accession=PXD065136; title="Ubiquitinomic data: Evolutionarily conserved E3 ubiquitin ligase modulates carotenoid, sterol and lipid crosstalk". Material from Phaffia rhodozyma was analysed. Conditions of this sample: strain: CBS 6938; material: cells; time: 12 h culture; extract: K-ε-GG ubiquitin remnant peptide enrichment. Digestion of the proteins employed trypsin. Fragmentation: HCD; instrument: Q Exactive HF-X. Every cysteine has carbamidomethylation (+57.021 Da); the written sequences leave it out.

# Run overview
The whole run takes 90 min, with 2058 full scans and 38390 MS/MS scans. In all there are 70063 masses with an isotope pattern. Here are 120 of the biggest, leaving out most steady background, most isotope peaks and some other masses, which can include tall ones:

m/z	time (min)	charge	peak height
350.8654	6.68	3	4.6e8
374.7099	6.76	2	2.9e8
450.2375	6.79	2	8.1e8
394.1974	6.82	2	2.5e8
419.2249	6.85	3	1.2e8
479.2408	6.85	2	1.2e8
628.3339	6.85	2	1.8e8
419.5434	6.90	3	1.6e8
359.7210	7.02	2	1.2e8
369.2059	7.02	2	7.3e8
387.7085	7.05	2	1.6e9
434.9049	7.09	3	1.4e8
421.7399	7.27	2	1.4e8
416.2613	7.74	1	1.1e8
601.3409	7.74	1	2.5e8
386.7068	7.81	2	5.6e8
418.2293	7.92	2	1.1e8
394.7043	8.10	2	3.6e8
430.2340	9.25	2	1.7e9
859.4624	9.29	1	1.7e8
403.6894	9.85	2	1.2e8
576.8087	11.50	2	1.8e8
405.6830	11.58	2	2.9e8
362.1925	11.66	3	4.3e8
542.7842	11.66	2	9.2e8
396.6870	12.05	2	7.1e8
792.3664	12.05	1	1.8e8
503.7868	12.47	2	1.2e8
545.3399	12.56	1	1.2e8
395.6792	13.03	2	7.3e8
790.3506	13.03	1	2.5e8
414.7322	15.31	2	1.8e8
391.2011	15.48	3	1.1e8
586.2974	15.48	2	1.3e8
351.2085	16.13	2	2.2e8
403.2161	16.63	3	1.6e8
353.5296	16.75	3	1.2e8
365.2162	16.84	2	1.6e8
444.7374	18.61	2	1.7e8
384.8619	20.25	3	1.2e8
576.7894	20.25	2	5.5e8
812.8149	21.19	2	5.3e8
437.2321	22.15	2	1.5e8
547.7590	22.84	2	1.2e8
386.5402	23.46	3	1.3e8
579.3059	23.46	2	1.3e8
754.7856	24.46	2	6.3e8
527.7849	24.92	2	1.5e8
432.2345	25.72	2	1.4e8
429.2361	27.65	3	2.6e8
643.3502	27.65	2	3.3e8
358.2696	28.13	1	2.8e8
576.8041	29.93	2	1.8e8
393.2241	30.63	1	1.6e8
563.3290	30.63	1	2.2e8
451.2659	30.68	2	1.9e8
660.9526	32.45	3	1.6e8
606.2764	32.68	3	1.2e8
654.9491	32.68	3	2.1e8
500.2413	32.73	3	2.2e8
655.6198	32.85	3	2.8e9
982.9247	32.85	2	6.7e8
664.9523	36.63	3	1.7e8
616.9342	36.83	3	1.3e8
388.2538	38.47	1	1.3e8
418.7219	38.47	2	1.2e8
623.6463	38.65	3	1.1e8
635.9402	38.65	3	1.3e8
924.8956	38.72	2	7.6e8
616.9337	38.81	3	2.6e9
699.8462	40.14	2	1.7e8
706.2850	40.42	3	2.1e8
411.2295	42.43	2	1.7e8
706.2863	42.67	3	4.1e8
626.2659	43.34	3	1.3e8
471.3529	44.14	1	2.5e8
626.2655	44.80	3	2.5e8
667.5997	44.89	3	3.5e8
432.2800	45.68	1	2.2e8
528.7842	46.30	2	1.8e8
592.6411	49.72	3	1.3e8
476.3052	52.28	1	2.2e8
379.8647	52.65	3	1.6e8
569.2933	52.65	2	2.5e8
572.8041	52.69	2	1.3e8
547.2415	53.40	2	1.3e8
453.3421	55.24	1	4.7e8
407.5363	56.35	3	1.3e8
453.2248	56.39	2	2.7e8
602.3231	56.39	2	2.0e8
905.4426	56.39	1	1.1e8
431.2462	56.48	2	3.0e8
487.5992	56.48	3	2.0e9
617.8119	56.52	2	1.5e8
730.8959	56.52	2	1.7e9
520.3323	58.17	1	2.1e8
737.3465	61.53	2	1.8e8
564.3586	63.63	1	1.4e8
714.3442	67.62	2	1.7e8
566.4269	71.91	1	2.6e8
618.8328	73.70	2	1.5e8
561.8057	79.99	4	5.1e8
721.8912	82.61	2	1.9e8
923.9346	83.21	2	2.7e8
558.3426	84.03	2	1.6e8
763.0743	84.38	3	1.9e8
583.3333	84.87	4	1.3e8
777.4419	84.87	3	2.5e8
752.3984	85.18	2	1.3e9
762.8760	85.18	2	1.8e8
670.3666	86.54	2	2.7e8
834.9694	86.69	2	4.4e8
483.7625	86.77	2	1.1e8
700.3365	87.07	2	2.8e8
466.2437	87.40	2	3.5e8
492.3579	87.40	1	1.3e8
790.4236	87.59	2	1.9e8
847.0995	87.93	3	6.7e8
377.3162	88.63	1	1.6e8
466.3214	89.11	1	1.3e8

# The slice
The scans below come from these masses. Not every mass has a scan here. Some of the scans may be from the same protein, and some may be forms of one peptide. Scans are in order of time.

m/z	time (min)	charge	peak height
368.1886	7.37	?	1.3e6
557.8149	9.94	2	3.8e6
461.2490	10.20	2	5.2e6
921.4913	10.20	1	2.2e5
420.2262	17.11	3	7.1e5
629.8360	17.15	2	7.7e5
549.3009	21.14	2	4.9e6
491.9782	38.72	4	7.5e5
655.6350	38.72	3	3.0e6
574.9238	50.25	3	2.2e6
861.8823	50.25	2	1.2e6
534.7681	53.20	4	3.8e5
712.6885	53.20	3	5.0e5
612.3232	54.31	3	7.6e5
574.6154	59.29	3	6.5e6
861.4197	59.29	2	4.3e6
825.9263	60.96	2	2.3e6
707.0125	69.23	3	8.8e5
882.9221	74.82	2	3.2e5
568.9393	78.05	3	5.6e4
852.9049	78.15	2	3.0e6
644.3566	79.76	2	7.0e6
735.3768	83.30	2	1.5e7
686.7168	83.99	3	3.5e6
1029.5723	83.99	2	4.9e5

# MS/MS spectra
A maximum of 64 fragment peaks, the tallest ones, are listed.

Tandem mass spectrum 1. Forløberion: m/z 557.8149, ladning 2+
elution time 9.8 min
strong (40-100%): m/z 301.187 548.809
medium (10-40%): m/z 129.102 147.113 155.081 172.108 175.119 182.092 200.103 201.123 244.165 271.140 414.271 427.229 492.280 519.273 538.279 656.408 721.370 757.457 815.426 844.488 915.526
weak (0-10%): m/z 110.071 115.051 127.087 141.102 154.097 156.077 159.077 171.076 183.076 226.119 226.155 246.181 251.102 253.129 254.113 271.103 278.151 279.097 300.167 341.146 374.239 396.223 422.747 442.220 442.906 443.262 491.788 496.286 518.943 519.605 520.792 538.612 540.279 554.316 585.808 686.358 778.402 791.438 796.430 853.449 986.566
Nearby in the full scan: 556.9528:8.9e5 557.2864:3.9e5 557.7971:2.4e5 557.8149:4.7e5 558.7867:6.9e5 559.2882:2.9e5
Fragment annotation: 548.81 -> prec-H2O^2+, 301.19 -> y3, 915.53 -> y8, 844.49 -> y7, 414.27 -> y4, 757.46 -> y6, 244.17 -> y2, 155.08 -> internal GP, 129.10 -> y1-H2O, 200.10 -> b2, 656.41 -> y5, 172.11 -> a2, 182.09 -> b2-H2O, 427.23 -> b8-H2O^2+, 147.11 -> y1, 271.14 -> b3, 254.11 -> b3-NH3, 422.75 -> y7^2+, 986.57 -> y9, 341.15 -> b4-NH3, 183.08 -> b2-NH3, 253.13 -> b3-H2O, 127.09 -> internal GP-CO, 159.08 -> internal AS, 853.45 -> b8-H2O, 796.43 -> b7-H2O, 226.16 -> y2-H2O
First choice: QAASTK(+114.04)IGPK 99%
From: 40S ribosomal protein S8 (A0A0F7SIM7, Phaffia rhodozyma)

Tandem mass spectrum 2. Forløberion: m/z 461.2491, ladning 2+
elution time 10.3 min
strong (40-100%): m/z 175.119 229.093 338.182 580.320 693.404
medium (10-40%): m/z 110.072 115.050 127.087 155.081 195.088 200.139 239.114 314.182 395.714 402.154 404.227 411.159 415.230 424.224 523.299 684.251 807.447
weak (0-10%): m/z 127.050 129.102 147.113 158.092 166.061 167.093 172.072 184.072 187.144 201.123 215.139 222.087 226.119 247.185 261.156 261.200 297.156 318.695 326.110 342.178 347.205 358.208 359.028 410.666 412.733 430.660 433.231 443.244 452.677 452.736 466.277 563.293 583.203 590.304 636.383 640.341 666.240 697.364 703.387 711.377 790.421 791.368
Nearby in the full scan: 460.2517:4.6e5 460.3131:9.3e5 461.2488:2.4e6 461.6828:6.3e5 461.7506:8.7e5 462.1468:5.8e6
Fragment annotation: 580.32 -> y3, 338.18 -> y2, 229.09 -> b3, 693.40 -> y4, 175.12 -> y1, 115.05 -> b2, 404.23 -> y5^2+, 807.45 -> y5, 314.18 -> a4, 395.71 -> y5-NH3^2+, 424.22 -> y6-NH3^2+, 347.21 -> y4^2+, 342.18 -> b4, 172.07 -> internal GN, 452.74 -> prec-NH3^2+, 790.42 -> y5-NH3, 563.29 -> y3-NH3, 158.09 -> y1-NH3
First choice: GGNLK(+114.04)YR 99%
From: 40S ribosomal protein S8 (A0A0F7SIM7, Phaffia rhodozyma)

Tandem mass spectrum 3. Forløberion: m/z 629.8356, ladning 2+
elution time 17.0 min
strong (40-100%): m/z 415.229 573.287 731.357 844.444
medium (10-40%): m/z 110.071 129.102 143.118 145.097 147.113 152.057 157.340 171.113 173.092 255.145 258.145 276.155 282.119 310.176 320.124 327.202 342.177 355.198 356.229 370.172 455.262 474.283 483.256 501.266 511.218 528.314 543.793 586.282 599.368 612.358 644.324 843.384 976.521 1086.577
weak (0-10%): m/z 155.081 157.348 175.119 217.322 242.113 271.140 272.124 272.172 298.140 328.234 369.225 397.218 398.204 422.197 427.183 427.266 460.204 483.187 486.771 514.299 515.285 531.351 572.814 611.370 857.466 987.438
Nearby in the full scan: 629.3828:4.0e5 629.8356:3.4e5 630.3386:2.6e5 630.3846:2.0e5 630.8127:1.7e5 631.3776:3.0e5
Fragment annotation: 731.36 -> y7, 844.44 -> y8, 415.23 -> b3, 573.29 -> y5, 543.79 -> y9^2+, 644.32 -> y6, 129.10 -> y1-H2O, 145.10 -> a2, 276.16 -> y2, 356.23 -> internal K(+114.04)L, 528.31 -> b4, 1086.58 -> y9, 147.11 -> y1, 173.09 -> b2, 258.15 -> y2-H2O, 483.26 -> b9-H2O^2+, 427.18 -> internal PAEE, 514.30 -> internal AK(+114.04)LS, 398.20 -> b3-NH3, 298.14 -> internal PAE, 427.27 -> internal AK(+114.04)L, 155.08 -> b2-H2O, 328.23 -> internal K(+114.04)L-CO, 397.22 -> b3-H2O
First choice: TAK(+114.04)LSAPAEEK 99%
From: 40S ribosomal protein S8 (A0A0F7SIM7, Phaffia rhodozyma)

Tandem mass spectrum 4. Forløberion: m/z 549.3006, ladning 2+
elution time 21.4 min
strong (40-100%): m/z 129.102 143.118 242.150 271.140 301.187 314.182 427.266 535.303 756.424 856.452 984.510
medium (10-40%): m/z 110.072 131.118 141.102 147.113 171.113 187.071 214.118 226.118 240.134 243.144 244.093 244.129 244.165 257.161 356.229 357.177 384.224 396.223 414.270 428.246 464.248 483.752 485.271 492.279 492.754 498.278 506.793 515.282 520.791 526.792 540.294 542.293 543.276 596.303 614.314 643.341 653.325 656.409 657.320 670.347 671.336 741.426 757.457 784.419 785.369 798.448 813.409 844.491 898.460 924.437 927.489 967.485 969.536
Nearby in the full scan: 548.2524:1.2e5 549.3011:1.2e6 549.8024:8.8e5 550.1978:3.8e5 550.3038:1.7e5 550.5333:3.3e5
Relative to scan 1, this peptide measures about 17.03 Da lighter. Recurring here: that scan's y1, y2, y3, y4, y5, y6 and y7.
Fragment annotation: 129.10 -> y1-H2O, 301.19 -> y3, 226.12 -> a3, 757.46 -> y6, 414.27 -> y4, 540.29 -> prec-H2O^2+, 656.41 -> y5, 844.49 -> y7, 244.17 -> y2, 147.11 -> y1, 485.27 -> y9-NH3^2+, 969.54 -> y9-NH3
First choice: (-17.03)-QAASTK(+114.04)IGPK 99%
From: 40S ribosomal protein S8 (A0A0F7SIM7, Phaffia rhodozyma)

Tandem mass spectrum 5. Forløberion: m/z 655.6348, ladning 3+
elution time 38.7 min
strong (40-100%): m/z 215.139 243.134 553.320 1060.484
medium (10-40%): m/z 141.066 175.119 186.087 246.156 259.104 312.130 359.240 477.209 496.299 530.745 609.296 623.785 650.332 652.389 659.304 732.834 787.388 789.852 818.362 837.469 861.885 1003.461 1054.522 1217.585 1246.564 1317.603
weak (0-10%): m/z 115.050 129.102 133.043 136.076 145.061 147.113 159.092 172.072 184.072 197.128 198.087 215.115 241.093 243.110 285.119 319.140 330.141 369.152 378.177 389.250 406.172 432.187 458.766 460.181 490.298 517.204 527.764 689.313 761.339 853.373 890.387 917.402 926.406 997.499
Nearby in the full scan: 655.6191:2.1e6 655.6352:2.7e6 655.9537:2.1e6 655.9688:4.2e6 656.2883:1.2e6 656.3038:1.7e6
Fragment annotation: 215.14 -> a2, 1060.48 -> y8, 243.13 -> b2, 861.89 -> y14^2+, 1246.56 -> y9, 623.79 -> y9^2+, 259.10 -> internal SGN, 818.36 -> y13^2+, 659.30 -> y10^2+, 732.83 -> y11^2+, 787.39 -> y5, 650.33 -> y4, 530.75 -> y8^2+, 789.85 -> y12^2+, 1317.60 -> y10, 1003.46 -> y7, 159.09 -> imm(W), 145.06 -> internal SG, 406.17 -> internal SGNF, 172.07 -> internal GN, 389.25 -> y2, 460.18 -> internal WGSE, 853.37 -> y14-NH3^2+, 241.09 -> internal SGN-H2O, 490.30 -> y3, 917.40 -> y15-H2O^2+, 319.14 -> internal GNF, 129.10 -> y1-H2O, 147.11 -> y1, 926.41 -> y15^2+, 133.04 -> imm(C(cam))
First choice: LESGNFAWGSEHCTK(+114.04)K 98%
From: 40S ribosomal protein S8 (A0A0F7SIM7, Phaffia rhodozyma)
Probable second peptide in the scan: GGAGSGGGSCYGCGQVGHLAR [z=3] - 115.05 -> b2, 175.12 -> y1, 186.09 -> b3, 243.11 -> b4, 246.16 -> y2, 330.14 -> b5, 359.24 -> y3, 496.30 -> y4, 553.32 -> y5, 652.39 -> y6, 837.47 -> y8, 997.50 -> y9, 1054.52 -> y10, 1217.59 -> y11

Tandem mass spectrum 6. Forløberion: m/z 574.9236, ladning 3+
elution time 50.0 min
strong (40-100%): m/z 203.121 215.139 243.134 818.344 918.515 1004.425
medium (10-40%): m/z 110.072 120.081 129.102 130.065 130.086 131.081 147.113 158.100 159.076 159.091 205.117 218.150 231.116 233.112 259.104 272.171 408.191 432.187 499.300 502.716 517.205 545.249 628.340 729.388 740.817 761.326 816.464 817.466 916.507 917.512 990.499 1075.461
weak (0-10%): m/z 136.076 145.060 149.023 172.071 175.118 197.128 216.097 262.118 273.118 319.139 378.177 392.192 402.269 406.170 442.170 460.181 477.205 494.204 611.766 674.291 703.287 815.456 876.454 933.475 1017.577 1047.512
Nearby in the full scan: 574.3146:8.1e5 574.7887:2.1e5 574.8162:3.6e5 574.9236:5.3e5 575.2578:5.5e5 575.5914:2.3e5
Relative to scan 5, the neutral mass is about 242.13 Da lighter. The peaks in common include that scan's b2 and y1. Shifted by that mass: scan 5's y4 to 408.19 (y3 here), y5 to 545.25 (y4 here), y7 to 761.33 (y6 here), y8 to 818.34 (y7 here), y9 to 1004.43 (y8 here).
Fragment annotation: 215.14 -> a2, 818.34 -> y7, 1004.43 -> y8, 243.13 -> b2, 159.09 -> imm(W), 1075.46 -> y9, 120.08 -> imm(F), 259.10 -> internal SGN, 129.10 -> y1-H2O, 545.25 -> y4, 408.19 -> y3, 147.11 -> y1, 740.82 -> y13^2+, 761.33 -> y6, 130.09 -> y1-NH3, 110.07 -> imm(H), 502.72 -> y8^2+, 494.20 -> y8-NH3^2+, 406.17 -> internal SGNF, 460.18 -> internal WGSE, 172.07 -> internal GN, 611.77 -> y10^2+, 674.29 -> y5, 145.06 -> internal SG, 319.14 -> internal GNF, 262.12 -> internal NF
First choice: LESGNFAWGSEHCTK 99%
From: 40S ribosomal protein S8 (A0A0F7SIM7, Phaffia rhodozyma)

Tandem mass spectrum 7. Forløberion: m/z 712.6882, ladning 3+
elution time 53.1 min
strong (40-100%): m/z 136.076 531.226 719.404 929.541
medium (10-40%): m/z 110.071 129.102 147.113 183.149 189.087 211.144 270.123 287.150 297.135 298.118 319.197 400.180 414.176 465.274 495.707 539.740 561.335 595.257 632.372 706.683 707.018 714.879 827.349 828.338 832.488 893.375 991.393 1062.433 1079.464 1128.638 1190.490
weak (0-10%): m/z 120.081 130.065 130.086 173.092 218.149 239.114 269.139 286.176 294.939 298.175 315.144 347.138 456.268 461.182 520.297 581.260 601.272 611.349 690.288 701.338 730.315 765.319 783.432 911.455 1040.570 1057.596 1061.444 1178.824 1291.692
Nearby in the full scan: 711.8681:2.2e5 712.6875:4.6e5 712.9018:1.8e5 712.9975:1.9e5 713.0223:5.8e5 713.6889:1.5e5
Fragment annotation: 929.54 -> y8, 719.40 -> y6, 136.08 -> imm(Y), 531.23 -> b8-H2O^2+, 465.27 -> y8^2+, 414.18 -> b6-H2O^2+, 595.26 -> b9-H2O^2+, 1190.49 -> b9-NH3, 1062.43 -> b8-NH3, 495.71 -> b7-H2O^2+, 287.15 -> a2, 832.49 -> y7, 183.15 -> internal PL-CO, 110.07 -> imm(H), 707.02 -> prec-NH3^3+, 1128.64 -> y10, 991.39 -> b7-NH3, 632.37 -> y5, 298.12 -> b2-NH3, 561.34 -> y4, 129.10 -> y1-H2O, 828.34 -> b6-NH3, 706.68 -> prec-H2O^3+, 211.14 -> internal PL, 297.14 -> b2-H2O, 1079.46 -> b8, 827.35 -> b6-H2O, 147.11 -> y1, 319.20 -> y3, 714.88 -> y12^2+, 611.35 -> internal PLSAK(+114.04), 461.18 -> b3-NH3, 520.30 -> y9-H2O^2+, 911.46 -> y15^2+, 173.09 -> internal TA, 1040.57 -> y9-NH3, 315.14 -> b2, 298.18 -> internal PLS, 239.11 -> internal TH, 1291.69 -> y11, 1061.44 -> b8-H2O, 456.27 -> y8-H2O^2+, 130.09 -> y1-NH3, 690.29 -> b5-H2O, 1057.60 -> y9, 218.15 -> y2
First choice: QWYETHYAQPLSAK(+114.04)TAK 99%
From: 40S ribosomal protein S8 (A0A0F7SIM7, Phaffia rhodozyma)

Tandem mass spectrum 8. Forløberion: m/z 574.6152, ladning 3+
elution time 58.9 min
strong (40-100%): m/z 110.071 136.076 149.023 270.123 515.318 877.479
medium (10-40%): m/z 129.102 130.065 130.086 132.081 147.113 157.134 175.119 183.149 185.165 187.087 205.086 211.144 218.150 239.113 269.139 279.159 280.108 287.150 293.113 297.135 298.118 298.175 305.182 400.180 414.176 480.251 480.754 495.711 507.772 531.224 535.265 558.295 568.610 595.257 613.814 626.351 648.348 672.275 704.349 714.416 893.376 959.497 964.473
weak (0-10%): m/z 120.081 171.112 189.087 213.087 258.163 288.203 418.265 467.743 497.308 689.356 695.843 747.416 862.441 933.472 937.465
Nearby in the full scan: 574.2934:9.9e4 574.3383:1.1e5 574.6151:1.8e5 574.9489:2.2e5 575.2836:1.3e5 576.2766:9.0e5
Relative to scan 7, the neutral mass is about 414.22 Da lighter. Shared peaks include scan 7's y1 and y2. Shifted by that mass, divided by the ion's charge: that scan's y6 to 305.18 (y3 here), y7 to 418.27 (y4 here), y8 to 515.32 (y5 here), y8^2+ to 258.16 (y5^2+ here), y10 to 714.42 (y7 here).
Fragment annotation: 136.08 -> imm(Y), 515.32 -> y5, 877.48 -> y8, 110.07 -> imm(H), 714.42 -> y7, 305.18 -> y3, 147.11 -> y1, 129.10 -> y1-H2O, 704.35 -> y12^2+, 568.61 -> prec-H2O^3+, 595.26 -> b9-H2O^2+, 218.15 -> y2, 239.11 -> internal TH, 558.30 -> y10^2+, 507.77 -> y9^2+, 414.18 -> b6-H2O^2+, 130.09 -> y1-NH3, 287.15 -> a2, 531.22 -> b8-H2O^2+, 298.12 -> b2-NH3, 613.81 -> y11-H2O^2+, 183.15 -> internal PL-CO, 297.14 -> b2-H2O, 626.35 -> y6-NH3, 293.11 -> internal YE, 298.18 -> internal PLS, 495.71 -> b7-H2O^2+, 211.14 -> internal PL, 258.16 -> y5^2+, 418.27 -> y4, 497.31 -> y5-H2O
First choice: QWYETHYAQPLSAK 99%
From: 40S ribosomal protein S8 (A0A0F7SIM7, Phaffia rhodozyma)

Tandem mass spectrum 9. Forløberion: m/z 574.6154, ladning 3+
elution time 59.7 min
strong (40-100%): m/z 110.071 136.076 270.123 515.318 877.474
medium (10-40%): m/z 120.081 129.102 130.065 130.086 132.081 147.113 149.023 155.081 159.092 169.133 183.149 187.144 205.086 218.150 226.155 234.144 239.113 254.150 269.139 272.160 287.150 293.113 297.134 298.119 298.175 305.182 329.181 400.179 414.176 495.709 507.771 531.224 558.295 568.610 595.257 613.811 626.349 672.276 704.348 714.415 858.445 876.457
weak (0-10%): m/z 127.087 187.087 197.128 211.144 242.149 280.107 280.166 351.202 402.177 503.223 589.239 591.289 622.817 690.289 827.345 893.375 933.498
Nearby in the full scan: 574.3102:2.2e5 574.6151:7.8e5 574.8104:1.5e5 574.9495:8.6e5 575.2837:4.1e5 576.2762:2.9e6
The same precursor as scan 8. Recurring here: that scan's y2, y3, y5, y7, y8, y9^2+, y10^2+ and y12^2+.
Fragment annotation: 136.08 -> imm(Y), 515.32 -> y5, 877.47 -> y8, 110.07 -> imm(H), 305.18 -> y3, 714.42 -> y7, 704.35 -> y12^2+, 568.61 -> prec-H2O^3+, 129.10 -> y1-H2O, 147.11 -> y1, 595.26 -> b9-H2O^2+, 558.30 -> y10^2+, 414.18 -> b6-H2O^2+, 239.11 -> internal TH, 507.77 -> y9^2+, 287.15 -> a2, 130.09 -> y1-NH3, 218.15 -> y2, 298.12 -> b2-NH3, 531.22 -> b8-H2O^2+, 272.16 -> internal LSA, 297.13 -> b2-H2O, 495.71 -> b7-H2O^2+, 613.81 -> y11-H2O^2+, 626.35 -> y6-NH3, 183.15 -> internal PL-CO, 159.09 -> imm(W), 293.11 -> internal YE, 254.15 -> internal LSA-H2O, 298.18 -> internal PLS, 622.82 -> y11^2+, 827.35 -> b6-H2O, 402.18 -> internal THY, 589.24 -> b4-H2O, 690.29 -> b5-H2O, 211.14 -> internal PL, 280.17 -> internal PLS-H2O
First choice: QWYETHYAQPLSAK 99%
From: 40S ribosomal protein S8 (A0A0F7SIM7, Phaffia rhodozyma)

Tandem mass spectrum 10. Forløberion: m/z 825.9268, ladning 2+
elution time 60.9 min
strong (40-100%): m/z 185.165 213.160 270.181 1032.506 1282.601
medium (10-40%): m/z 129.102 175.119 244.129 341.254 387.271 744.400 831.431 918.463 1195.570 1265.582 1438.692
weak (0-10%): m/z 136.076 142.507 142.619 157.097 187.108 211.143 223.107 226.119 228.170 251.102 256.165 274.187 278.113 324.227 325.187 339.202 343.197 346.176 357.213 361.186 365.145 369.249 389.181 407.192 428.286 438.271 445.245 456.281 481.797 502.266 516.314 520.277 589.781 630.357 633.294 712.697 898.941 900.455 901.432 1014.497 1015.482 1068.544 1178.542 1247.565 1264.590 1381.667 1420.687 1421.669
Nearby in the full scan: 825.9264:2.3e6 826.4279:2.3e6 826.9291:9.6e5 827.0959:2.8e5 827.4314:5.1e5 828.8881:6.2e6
Fragment annotation: 1282.60 -> y11, 270.18 -> b3, 185.17 -> a2, 213.16 -> b2, 1032.51 -> y9, 1438.69 -> y13, 918.46 -> y8, 1195.57 -> y10, 341.25 -> a4, 831.43 -> y7, 175.12 -> y1, 129.10 -> internal VG-CO, 387.27 -> y3, 244.13 -> internal GVS, 1265.58 -> y11-NH3, 744.40 -> y6, 136.08 -> imm(Y), 223.11 -> internal SY-CO, 274.19 -> y2, 369.25 -> b4, 157.10 -> internal VG, 1015.48 -> y9-NH3, 630.36 -> y5, 256.17 -> internal VGV, 251.10 -> internal SY, 516.31 -> y4, 1421.67 -> y13-NH3, 1264.59 -> b12, 365.15 -> internal SYN, 1381.67 -> y12, 1178.54 -> y10-NH3, 633.29 -> y11-NH3^2+, 343.20 -> internal VGVS, 456.28 -> b5, 438.27 -> b5-H2O, 407.19 -> internal GVSY, 226.12 -> internal GVS-H2O, 278.11 -> internal YN, 187.11 -> internal VS, 901.43 -> y8-NH3, 589.78 -> y10-NH3^2+, 1014.50 -> y9-H2O, 428.29 -> a5, 1420.69 -> y13-H2O, 900.46 -> y8-H2O
First choice: IVGVSYNSSNNELVR 99%
From: 40S ribosomal protein S8 (A0A0F7SIM7, Phaffia rhodozyma)

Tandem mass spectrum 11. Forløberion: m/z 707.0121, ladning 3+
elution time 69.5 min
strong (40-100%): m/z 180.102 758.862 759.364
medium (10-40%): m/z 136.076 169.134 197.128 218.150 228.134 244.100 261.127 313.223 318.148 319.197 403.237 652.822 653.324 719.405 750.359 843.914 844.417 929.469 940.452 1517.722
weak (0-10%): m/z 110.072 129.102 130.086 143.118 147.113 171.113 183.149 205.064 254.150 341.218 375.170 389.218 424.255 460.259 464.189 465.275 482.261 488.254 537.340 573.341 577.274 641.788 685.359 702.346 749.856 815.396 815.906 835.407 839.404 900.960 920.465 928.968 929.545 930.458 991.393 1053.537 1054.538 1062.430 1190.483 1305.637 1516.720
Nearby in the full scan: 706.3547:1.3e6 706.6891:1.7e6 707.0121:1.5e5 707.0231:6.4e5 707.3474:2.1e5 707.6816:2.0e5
Compared with scan 7, the neutral mass is about 17.03 Da lighter. Shared peaks include scan 7's y1, y2, y3, y6, y8 and y8^2+. Moved by the same mass: that scan's b8 to 1062.43.
Fragment annotation: 719.41 -> y6, 136.08 -> imm(Y), 319.20 -> y3, 218.15 -> y2, 147.11 -> y1, 129.10 -> y1-H2O, 1062.43 -> b8, 1190.48 -> b9, 110.07 -> imm(H), 929.55 -> y8, 991.39 -> b7, 130.09 -> y1-NH3, 465.28 -> y8^2+
First choice: (-17.03)-QWYETHYAQPLSAK(+114.04)TAK 90%
From: 40S ribosomal protein S8 (A0A0F7SIM7, Phaffia rhodozyma)
Probable second peptide in the scan: LM(+15.99)GLGLPDGGHLTHGYYTAK [z=3] - 261.13 -> b2, 318.15 -> b3, 482.26 -> y4, 488.25 -> b5, 702.35 -> y6, 839.40 -> y7, 940.45 -> y8, 1053.54 -> y9, 1516.72 -> y14

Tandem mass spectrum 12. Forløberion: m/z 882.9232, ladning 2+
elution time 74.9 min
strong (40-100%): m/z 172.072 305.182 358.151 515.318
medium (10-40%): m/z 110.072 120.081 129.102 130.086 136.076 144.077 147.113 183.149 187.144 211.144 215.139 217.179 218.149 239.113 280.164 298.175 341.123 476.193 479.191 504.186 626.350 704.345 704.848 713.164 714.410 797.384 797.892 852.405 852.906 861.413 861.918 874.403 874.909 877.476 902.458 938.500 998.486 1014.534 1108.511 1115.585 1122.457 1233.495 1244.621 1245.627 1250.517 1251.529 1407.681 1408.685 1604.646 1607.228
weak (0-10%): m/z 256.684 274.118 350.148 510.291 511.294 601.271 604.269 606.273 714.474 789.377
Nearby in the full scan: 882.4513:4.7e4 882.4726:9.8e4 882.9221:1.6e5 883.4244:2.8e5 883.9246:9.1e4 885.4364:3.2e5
Against scan 9, this peptide measures about 43.01 Da heavier. Recurring here: scan 9's y1, y2, y3, y5, y7, y8 and y12^2+.
Fragment annotation: 515.32 -> y5, 172.07 -> b1, 305.18 -> y3, 358.15 -> b2, 877.48 -> y8, 147.11 -> y1, 1014.53 -> y9, 714.41 -> y7, 218.15 -> y2, 129.10 -> y1-H2O, 874.91 -> prec-NH3^2+ isotope, 1115.59 -> y10, 110.07 -> imm(H), 1251.53 -> b9 isotope, 704.85 -> y12^2+ isotope, 1245.63 -> y11 isotope, 1250.52 -> b9, 1408.69 -> y12 isotope, 136.08 -> imm(Y), 298.18 -> internal PLS, 1407.68 -> y12, 874.40 -> prec-NH3^2+, 130.09 -> y1-NH3, 1244.62 -> y11, 144.08 -> a1, 280.16 -> internal PLS-H2O, 704.35 -> y12^2+, 183.15 -> internal PL-CO, 1122.46 -> b8, 626.35 -> y6-NH3, 341.12 -> b2-NH3, 504.19 -> b3-NH3, 239.11 -> internal TH, 1233.50 -> b9-NH3, 479.19 -> internal WYE, 211.14 -> internal PL, 797.38 -> y13^2+, 350.15 -> internal WY
First choice: (+43.01)-QWYETHYAQPLSAK 85%
From: 40S ribosomal protein S8 (A0A0F7SIM7, Phaffia rhodozyma)

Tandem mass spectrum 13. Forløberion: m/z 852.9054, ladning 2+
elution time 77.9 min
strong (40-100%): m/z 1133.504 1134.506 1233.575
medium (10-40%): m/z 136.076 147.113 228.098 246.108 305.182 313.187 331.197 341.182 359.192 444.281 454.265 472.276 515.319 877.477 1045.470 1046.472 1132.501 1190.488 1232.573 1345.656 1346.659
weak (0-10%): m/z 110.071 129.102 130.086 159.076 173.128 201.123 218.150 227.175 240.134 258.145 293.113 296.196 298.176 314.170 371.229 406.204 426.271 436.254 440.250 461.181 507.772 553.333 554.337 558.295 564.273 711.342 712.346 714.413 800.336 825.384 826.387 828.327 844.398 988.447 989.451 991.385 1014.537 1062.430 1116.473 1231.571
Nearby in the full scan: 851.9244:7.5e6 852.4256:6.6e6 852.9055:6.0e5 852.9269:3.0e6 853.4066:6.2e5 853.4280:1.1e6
Relative to scan 8, this peptide measures about 17.03 Da lighter. The peaks in common include scan 8's y1, y2, y3, y5, y7, y8, y9^2+ and y10^2+.
Fragment annotation: 515.32 -> y5, 305.18 -> y3, 1190.49 -> b9, 136.08 -> imm(Y), 877.48 -> y8, 147.11 -> y1, 714.41 -> y7, 828.33 -> b6, 1062.43 -> b8, 218.15 -> y2, 1014.54 -> y9, 991.39 -> b7, 129.10 -> y1-H2O, 201.12 -> y2-NH3, 110.07 -> imm(H), 461.18 -> b3, 130.09 -> y1-NH3, 507.77 -> y9^2+, 558.30 -> y10^2+, 298.18 -> internal PLS, 844.40 -> prec-NH3^2+, 800.34 -> a6
First choice: (-17.03)-QWYETHYAQPLSAK 99%
From: 40S ribosomal protein S8 (A0A0F7SIM7, Phaffia rhodozyma)
Probable second peptide in the scan: TGSILVSGYNFGTGSSR [z=2] - 159.08 -> b2, 246.11 -> b3, 359.19 -> b4, 406.20 -> y4, 472.28 -> b5, 564.27 -> y6, 711.34 -> y7, 825.38 -> y8, 988.45 -> y9, 1045.47 -> y10, 1132.50 -> y11, 1231.57 -> y12

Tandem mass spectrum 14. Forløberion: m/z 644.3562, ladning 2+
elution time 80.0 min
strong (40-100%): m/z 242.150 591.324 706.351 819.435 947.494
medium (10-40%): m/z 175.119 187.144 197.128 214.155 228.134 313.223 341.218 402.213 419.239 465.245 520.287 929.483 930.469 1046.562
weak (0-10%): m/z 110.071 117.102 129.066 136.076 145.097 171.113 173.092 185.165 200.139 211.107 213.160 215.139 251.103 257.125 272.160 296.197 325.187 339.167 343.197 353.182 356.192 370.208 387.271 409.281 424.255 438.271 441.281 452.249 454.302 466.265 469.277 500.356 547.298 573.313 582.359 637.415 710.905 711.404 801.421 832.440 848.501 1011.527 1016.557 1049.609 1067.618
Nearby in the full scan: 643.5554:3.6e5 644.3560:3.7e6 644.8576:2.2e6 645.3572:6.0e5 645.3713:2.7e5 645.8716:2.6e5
Fragment annotation: 242.15 -> b3, 947.49 -> y8, 819.44 -> y7, 706.35 -> y6, 591.32 -> y5, 1046.56 -> y9, 419.24 -> y3, 341.22 -> b4, 228.13 -> internal VQ, 930.47 -> y8-NH3, 520.29 -> y4, 465.25 -> y8-H2O^2+, 313.22 -> a4, 214.16 -> a3, 929.48 -> y8-H2O, 402.21 -> y3-NH3, 175.12 -> y1, 185.17 -> internal IV-CO, 469.28 -> b5, 173.09 -> internal AT, 213.16 -> internal IV, 441.28 -> a5, 200.14 -> internal VQ-CO, 129.07 -> b2, 145.10 -> internal AT-CO, 582.36 -> b6, 452.25 -> b5-NH3, 573.31 -> y5-H2O, 454.30 -> internal IVQI, 801.42 -> y7-H2O
First choice: GAIVQIDATPFR 99%
From: 40S ribosomal protein S8 (A0A0F7SIM7, Phaffia rhodozyma)

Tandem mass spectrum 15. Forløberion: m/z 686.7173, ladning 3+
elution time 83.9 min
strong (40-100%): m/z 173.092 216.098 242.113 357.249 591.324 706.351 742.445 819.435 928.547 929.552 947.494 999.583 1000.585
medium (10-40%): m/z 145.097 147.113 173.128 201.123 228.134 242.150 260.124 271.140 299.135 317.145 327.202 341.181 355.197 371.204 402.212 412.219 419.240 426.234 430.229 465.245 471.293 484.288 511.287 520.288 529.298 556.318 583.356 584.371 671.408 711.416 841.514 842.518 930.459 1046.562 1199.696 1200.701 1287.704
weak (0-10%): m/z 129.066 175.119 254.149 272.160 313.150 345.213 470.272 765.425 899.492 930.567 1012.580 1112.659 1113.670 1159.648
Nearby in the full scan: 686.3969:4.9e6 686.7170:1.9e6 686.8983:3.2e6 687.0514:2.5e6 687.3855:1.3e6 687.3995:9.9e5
Compared with scan 14, the neutral mass is about 770.43 Da heavier. The peaks in common include scan 14's y1, y3, y4, y5, y6, y7, y8 and y9. Shifted by that mass: that scan's b2 to 899.49 (b8 here), b3 to 1012.58 (b9 here).
Fragment annotation: 706.35 -> y6, 819.44 -> y7, 591.32 -> y5, 947.49 -> y8, 216.10 -> b2, 173.09 -> internal AT, 419.24 -> y3, 145.10 -> internal AT-CO, 484.29 -> internal K(+114.04)GAI, 317.15 -> b3, 1046.56 -> y9, 412.22 -> b4-H2O, 228.13 -> internal VQ, 299.14 -> b3-H2O, 520.29 -> y4, 465.25 -> y8-H2O^2+, 1287.70 -> y12, 371.20 -> internal K(+114.04)GA, 930.46 -> y8-NH3, 430.23 -> b4, 402.21 -> y3-NH3, 511.29 -> b5-H2O, 242.15 -> internal QI, 529.30 -> b5, 175.12 -> y1, 1012.58 -> b9, 765.43 -> y13^2+, 129.07 -> internal GA, 1159.65 -> y10, 899.49 -> b8, 470.27 -> internal VK(+114.04)GA
First choice: TNTLVK(+114.04)GAIVQIDATPFR 99%
From: 40S ribosomal protein S8 (A0A0F7SIM7, Phaffia rhodozyma)

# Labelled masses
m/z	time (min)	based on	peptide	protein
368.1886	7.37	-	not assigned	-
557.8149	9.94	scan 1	QAASTK(+114.04)IGPK	40S ribosomal protein S8 (A0A0F7SIM7)
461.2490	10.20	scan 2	GGNLK(+114.04)YR	40S ribosomal protein S8 (A0A0F7SIM7)
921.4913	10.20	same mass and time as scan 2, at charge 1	GGNLK(+114.04)YR	40S ribosomal protein S8 (A0A0F7SIM7)
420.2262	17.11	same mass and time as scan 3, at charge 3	TAK(+114.04)LSAPAEEK	40S ribosomal protein S8 (A0A0F7SIM7)
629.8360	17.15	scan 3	TAK(+114.04)LSAPAEEK	40S ribosomal protein S8 (A0A0F7SIM7)
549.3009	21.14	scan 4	(-17.03)-QAASTK(+114.04)IGPK	40S ribosomal protein S8 (A0A0F7SIM7)
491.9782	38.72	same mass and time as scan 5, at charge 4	LESGNFAWGSEHCTK(+114.04)K	40S ribosomal protein S8 (A0A0F7SIM7)
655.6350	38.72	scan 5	LESGNFAWGSEHCTK(+114.04)K	40S ribosomal protein S8 (A0A0F7SIM7)
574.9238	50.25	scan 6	LESGNFAWGSEHCTK	40S ribosomal protein S8 (A0A0F7SIM7)
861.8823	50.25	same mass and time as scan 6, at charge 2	LESGNFAWGSEHCTK	40S ribosomal protein S8 (A0A0F7SIM7)
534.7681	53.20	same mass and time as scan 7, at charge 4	QWYETHYAQPLSAK(+114.04)TAK	40S ribosomal protein S8 (A0A0F7SIM7)
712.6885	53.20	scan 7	QWYETHYAQPLSAK(+114.04)TAK	40S ribosomal protein S8 (A0A0F7SIM7)
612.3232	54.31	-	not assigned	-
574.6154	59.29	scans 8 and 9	QWYETHYAQPLSAK	40S ribosomal protein S8 (A0A0F7SIM7)
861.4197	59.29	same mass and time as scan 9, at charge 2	QWYETHYAQPLSAK	40S ribosomal protein S8 (A0A0F7SIM7)
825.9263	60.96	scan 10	IVGVSYNSSNNELVR	40S ribosomal protein S8 (A0A0F7SIM7)
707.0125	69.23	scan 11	(-17.03)-QWYETHYAQPLSAK(+114.04)TAK	40S ribosomal protein S8 (A0A0F7SIM7)
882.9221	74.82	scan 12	(+43.01)-QWYETHYAQPLSAK	40S ribosomal protein S8 (A0A0F7SIM7)
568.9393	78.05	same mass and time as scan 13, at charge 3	(-17.03)-QWYETHYAQPLSAK	40S ribosomal protein S8 (A0A0F7SIM7)
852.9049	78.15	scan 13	(-17.03)-QWYETHYAQPLSAK	40S ribosomal protein S8 (A0A0F7SIM7)
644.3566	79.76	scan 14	GAIVQIDATPFR	40S ribosomal protein S8 (A0A0F7SIM7)
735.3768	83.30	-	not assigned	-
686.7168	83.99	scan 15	TNTLVK(+114.04)GAIVQIDATPFR	40S ribosomal protein S8 (A0A0F7SIM7)
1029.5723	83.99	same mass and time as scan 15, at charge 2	TNTLVK(+114.04)GAIVQIDATPFR	40S ribosomal protein S8 (A0A0F7SIM7)

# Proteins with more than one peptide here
- Scans 1, 2, 3, 4, 5, 6, 7, 8, 9, 10, 11, 12, 13, 14 and 15: 10 peptides of 40S ribosomal protein S8 (A0A0F7SIM7, Phaffia rhodozyma). These scans cover residues 32-41, 50-56, 60-75 and 78-135 of its 209 residues.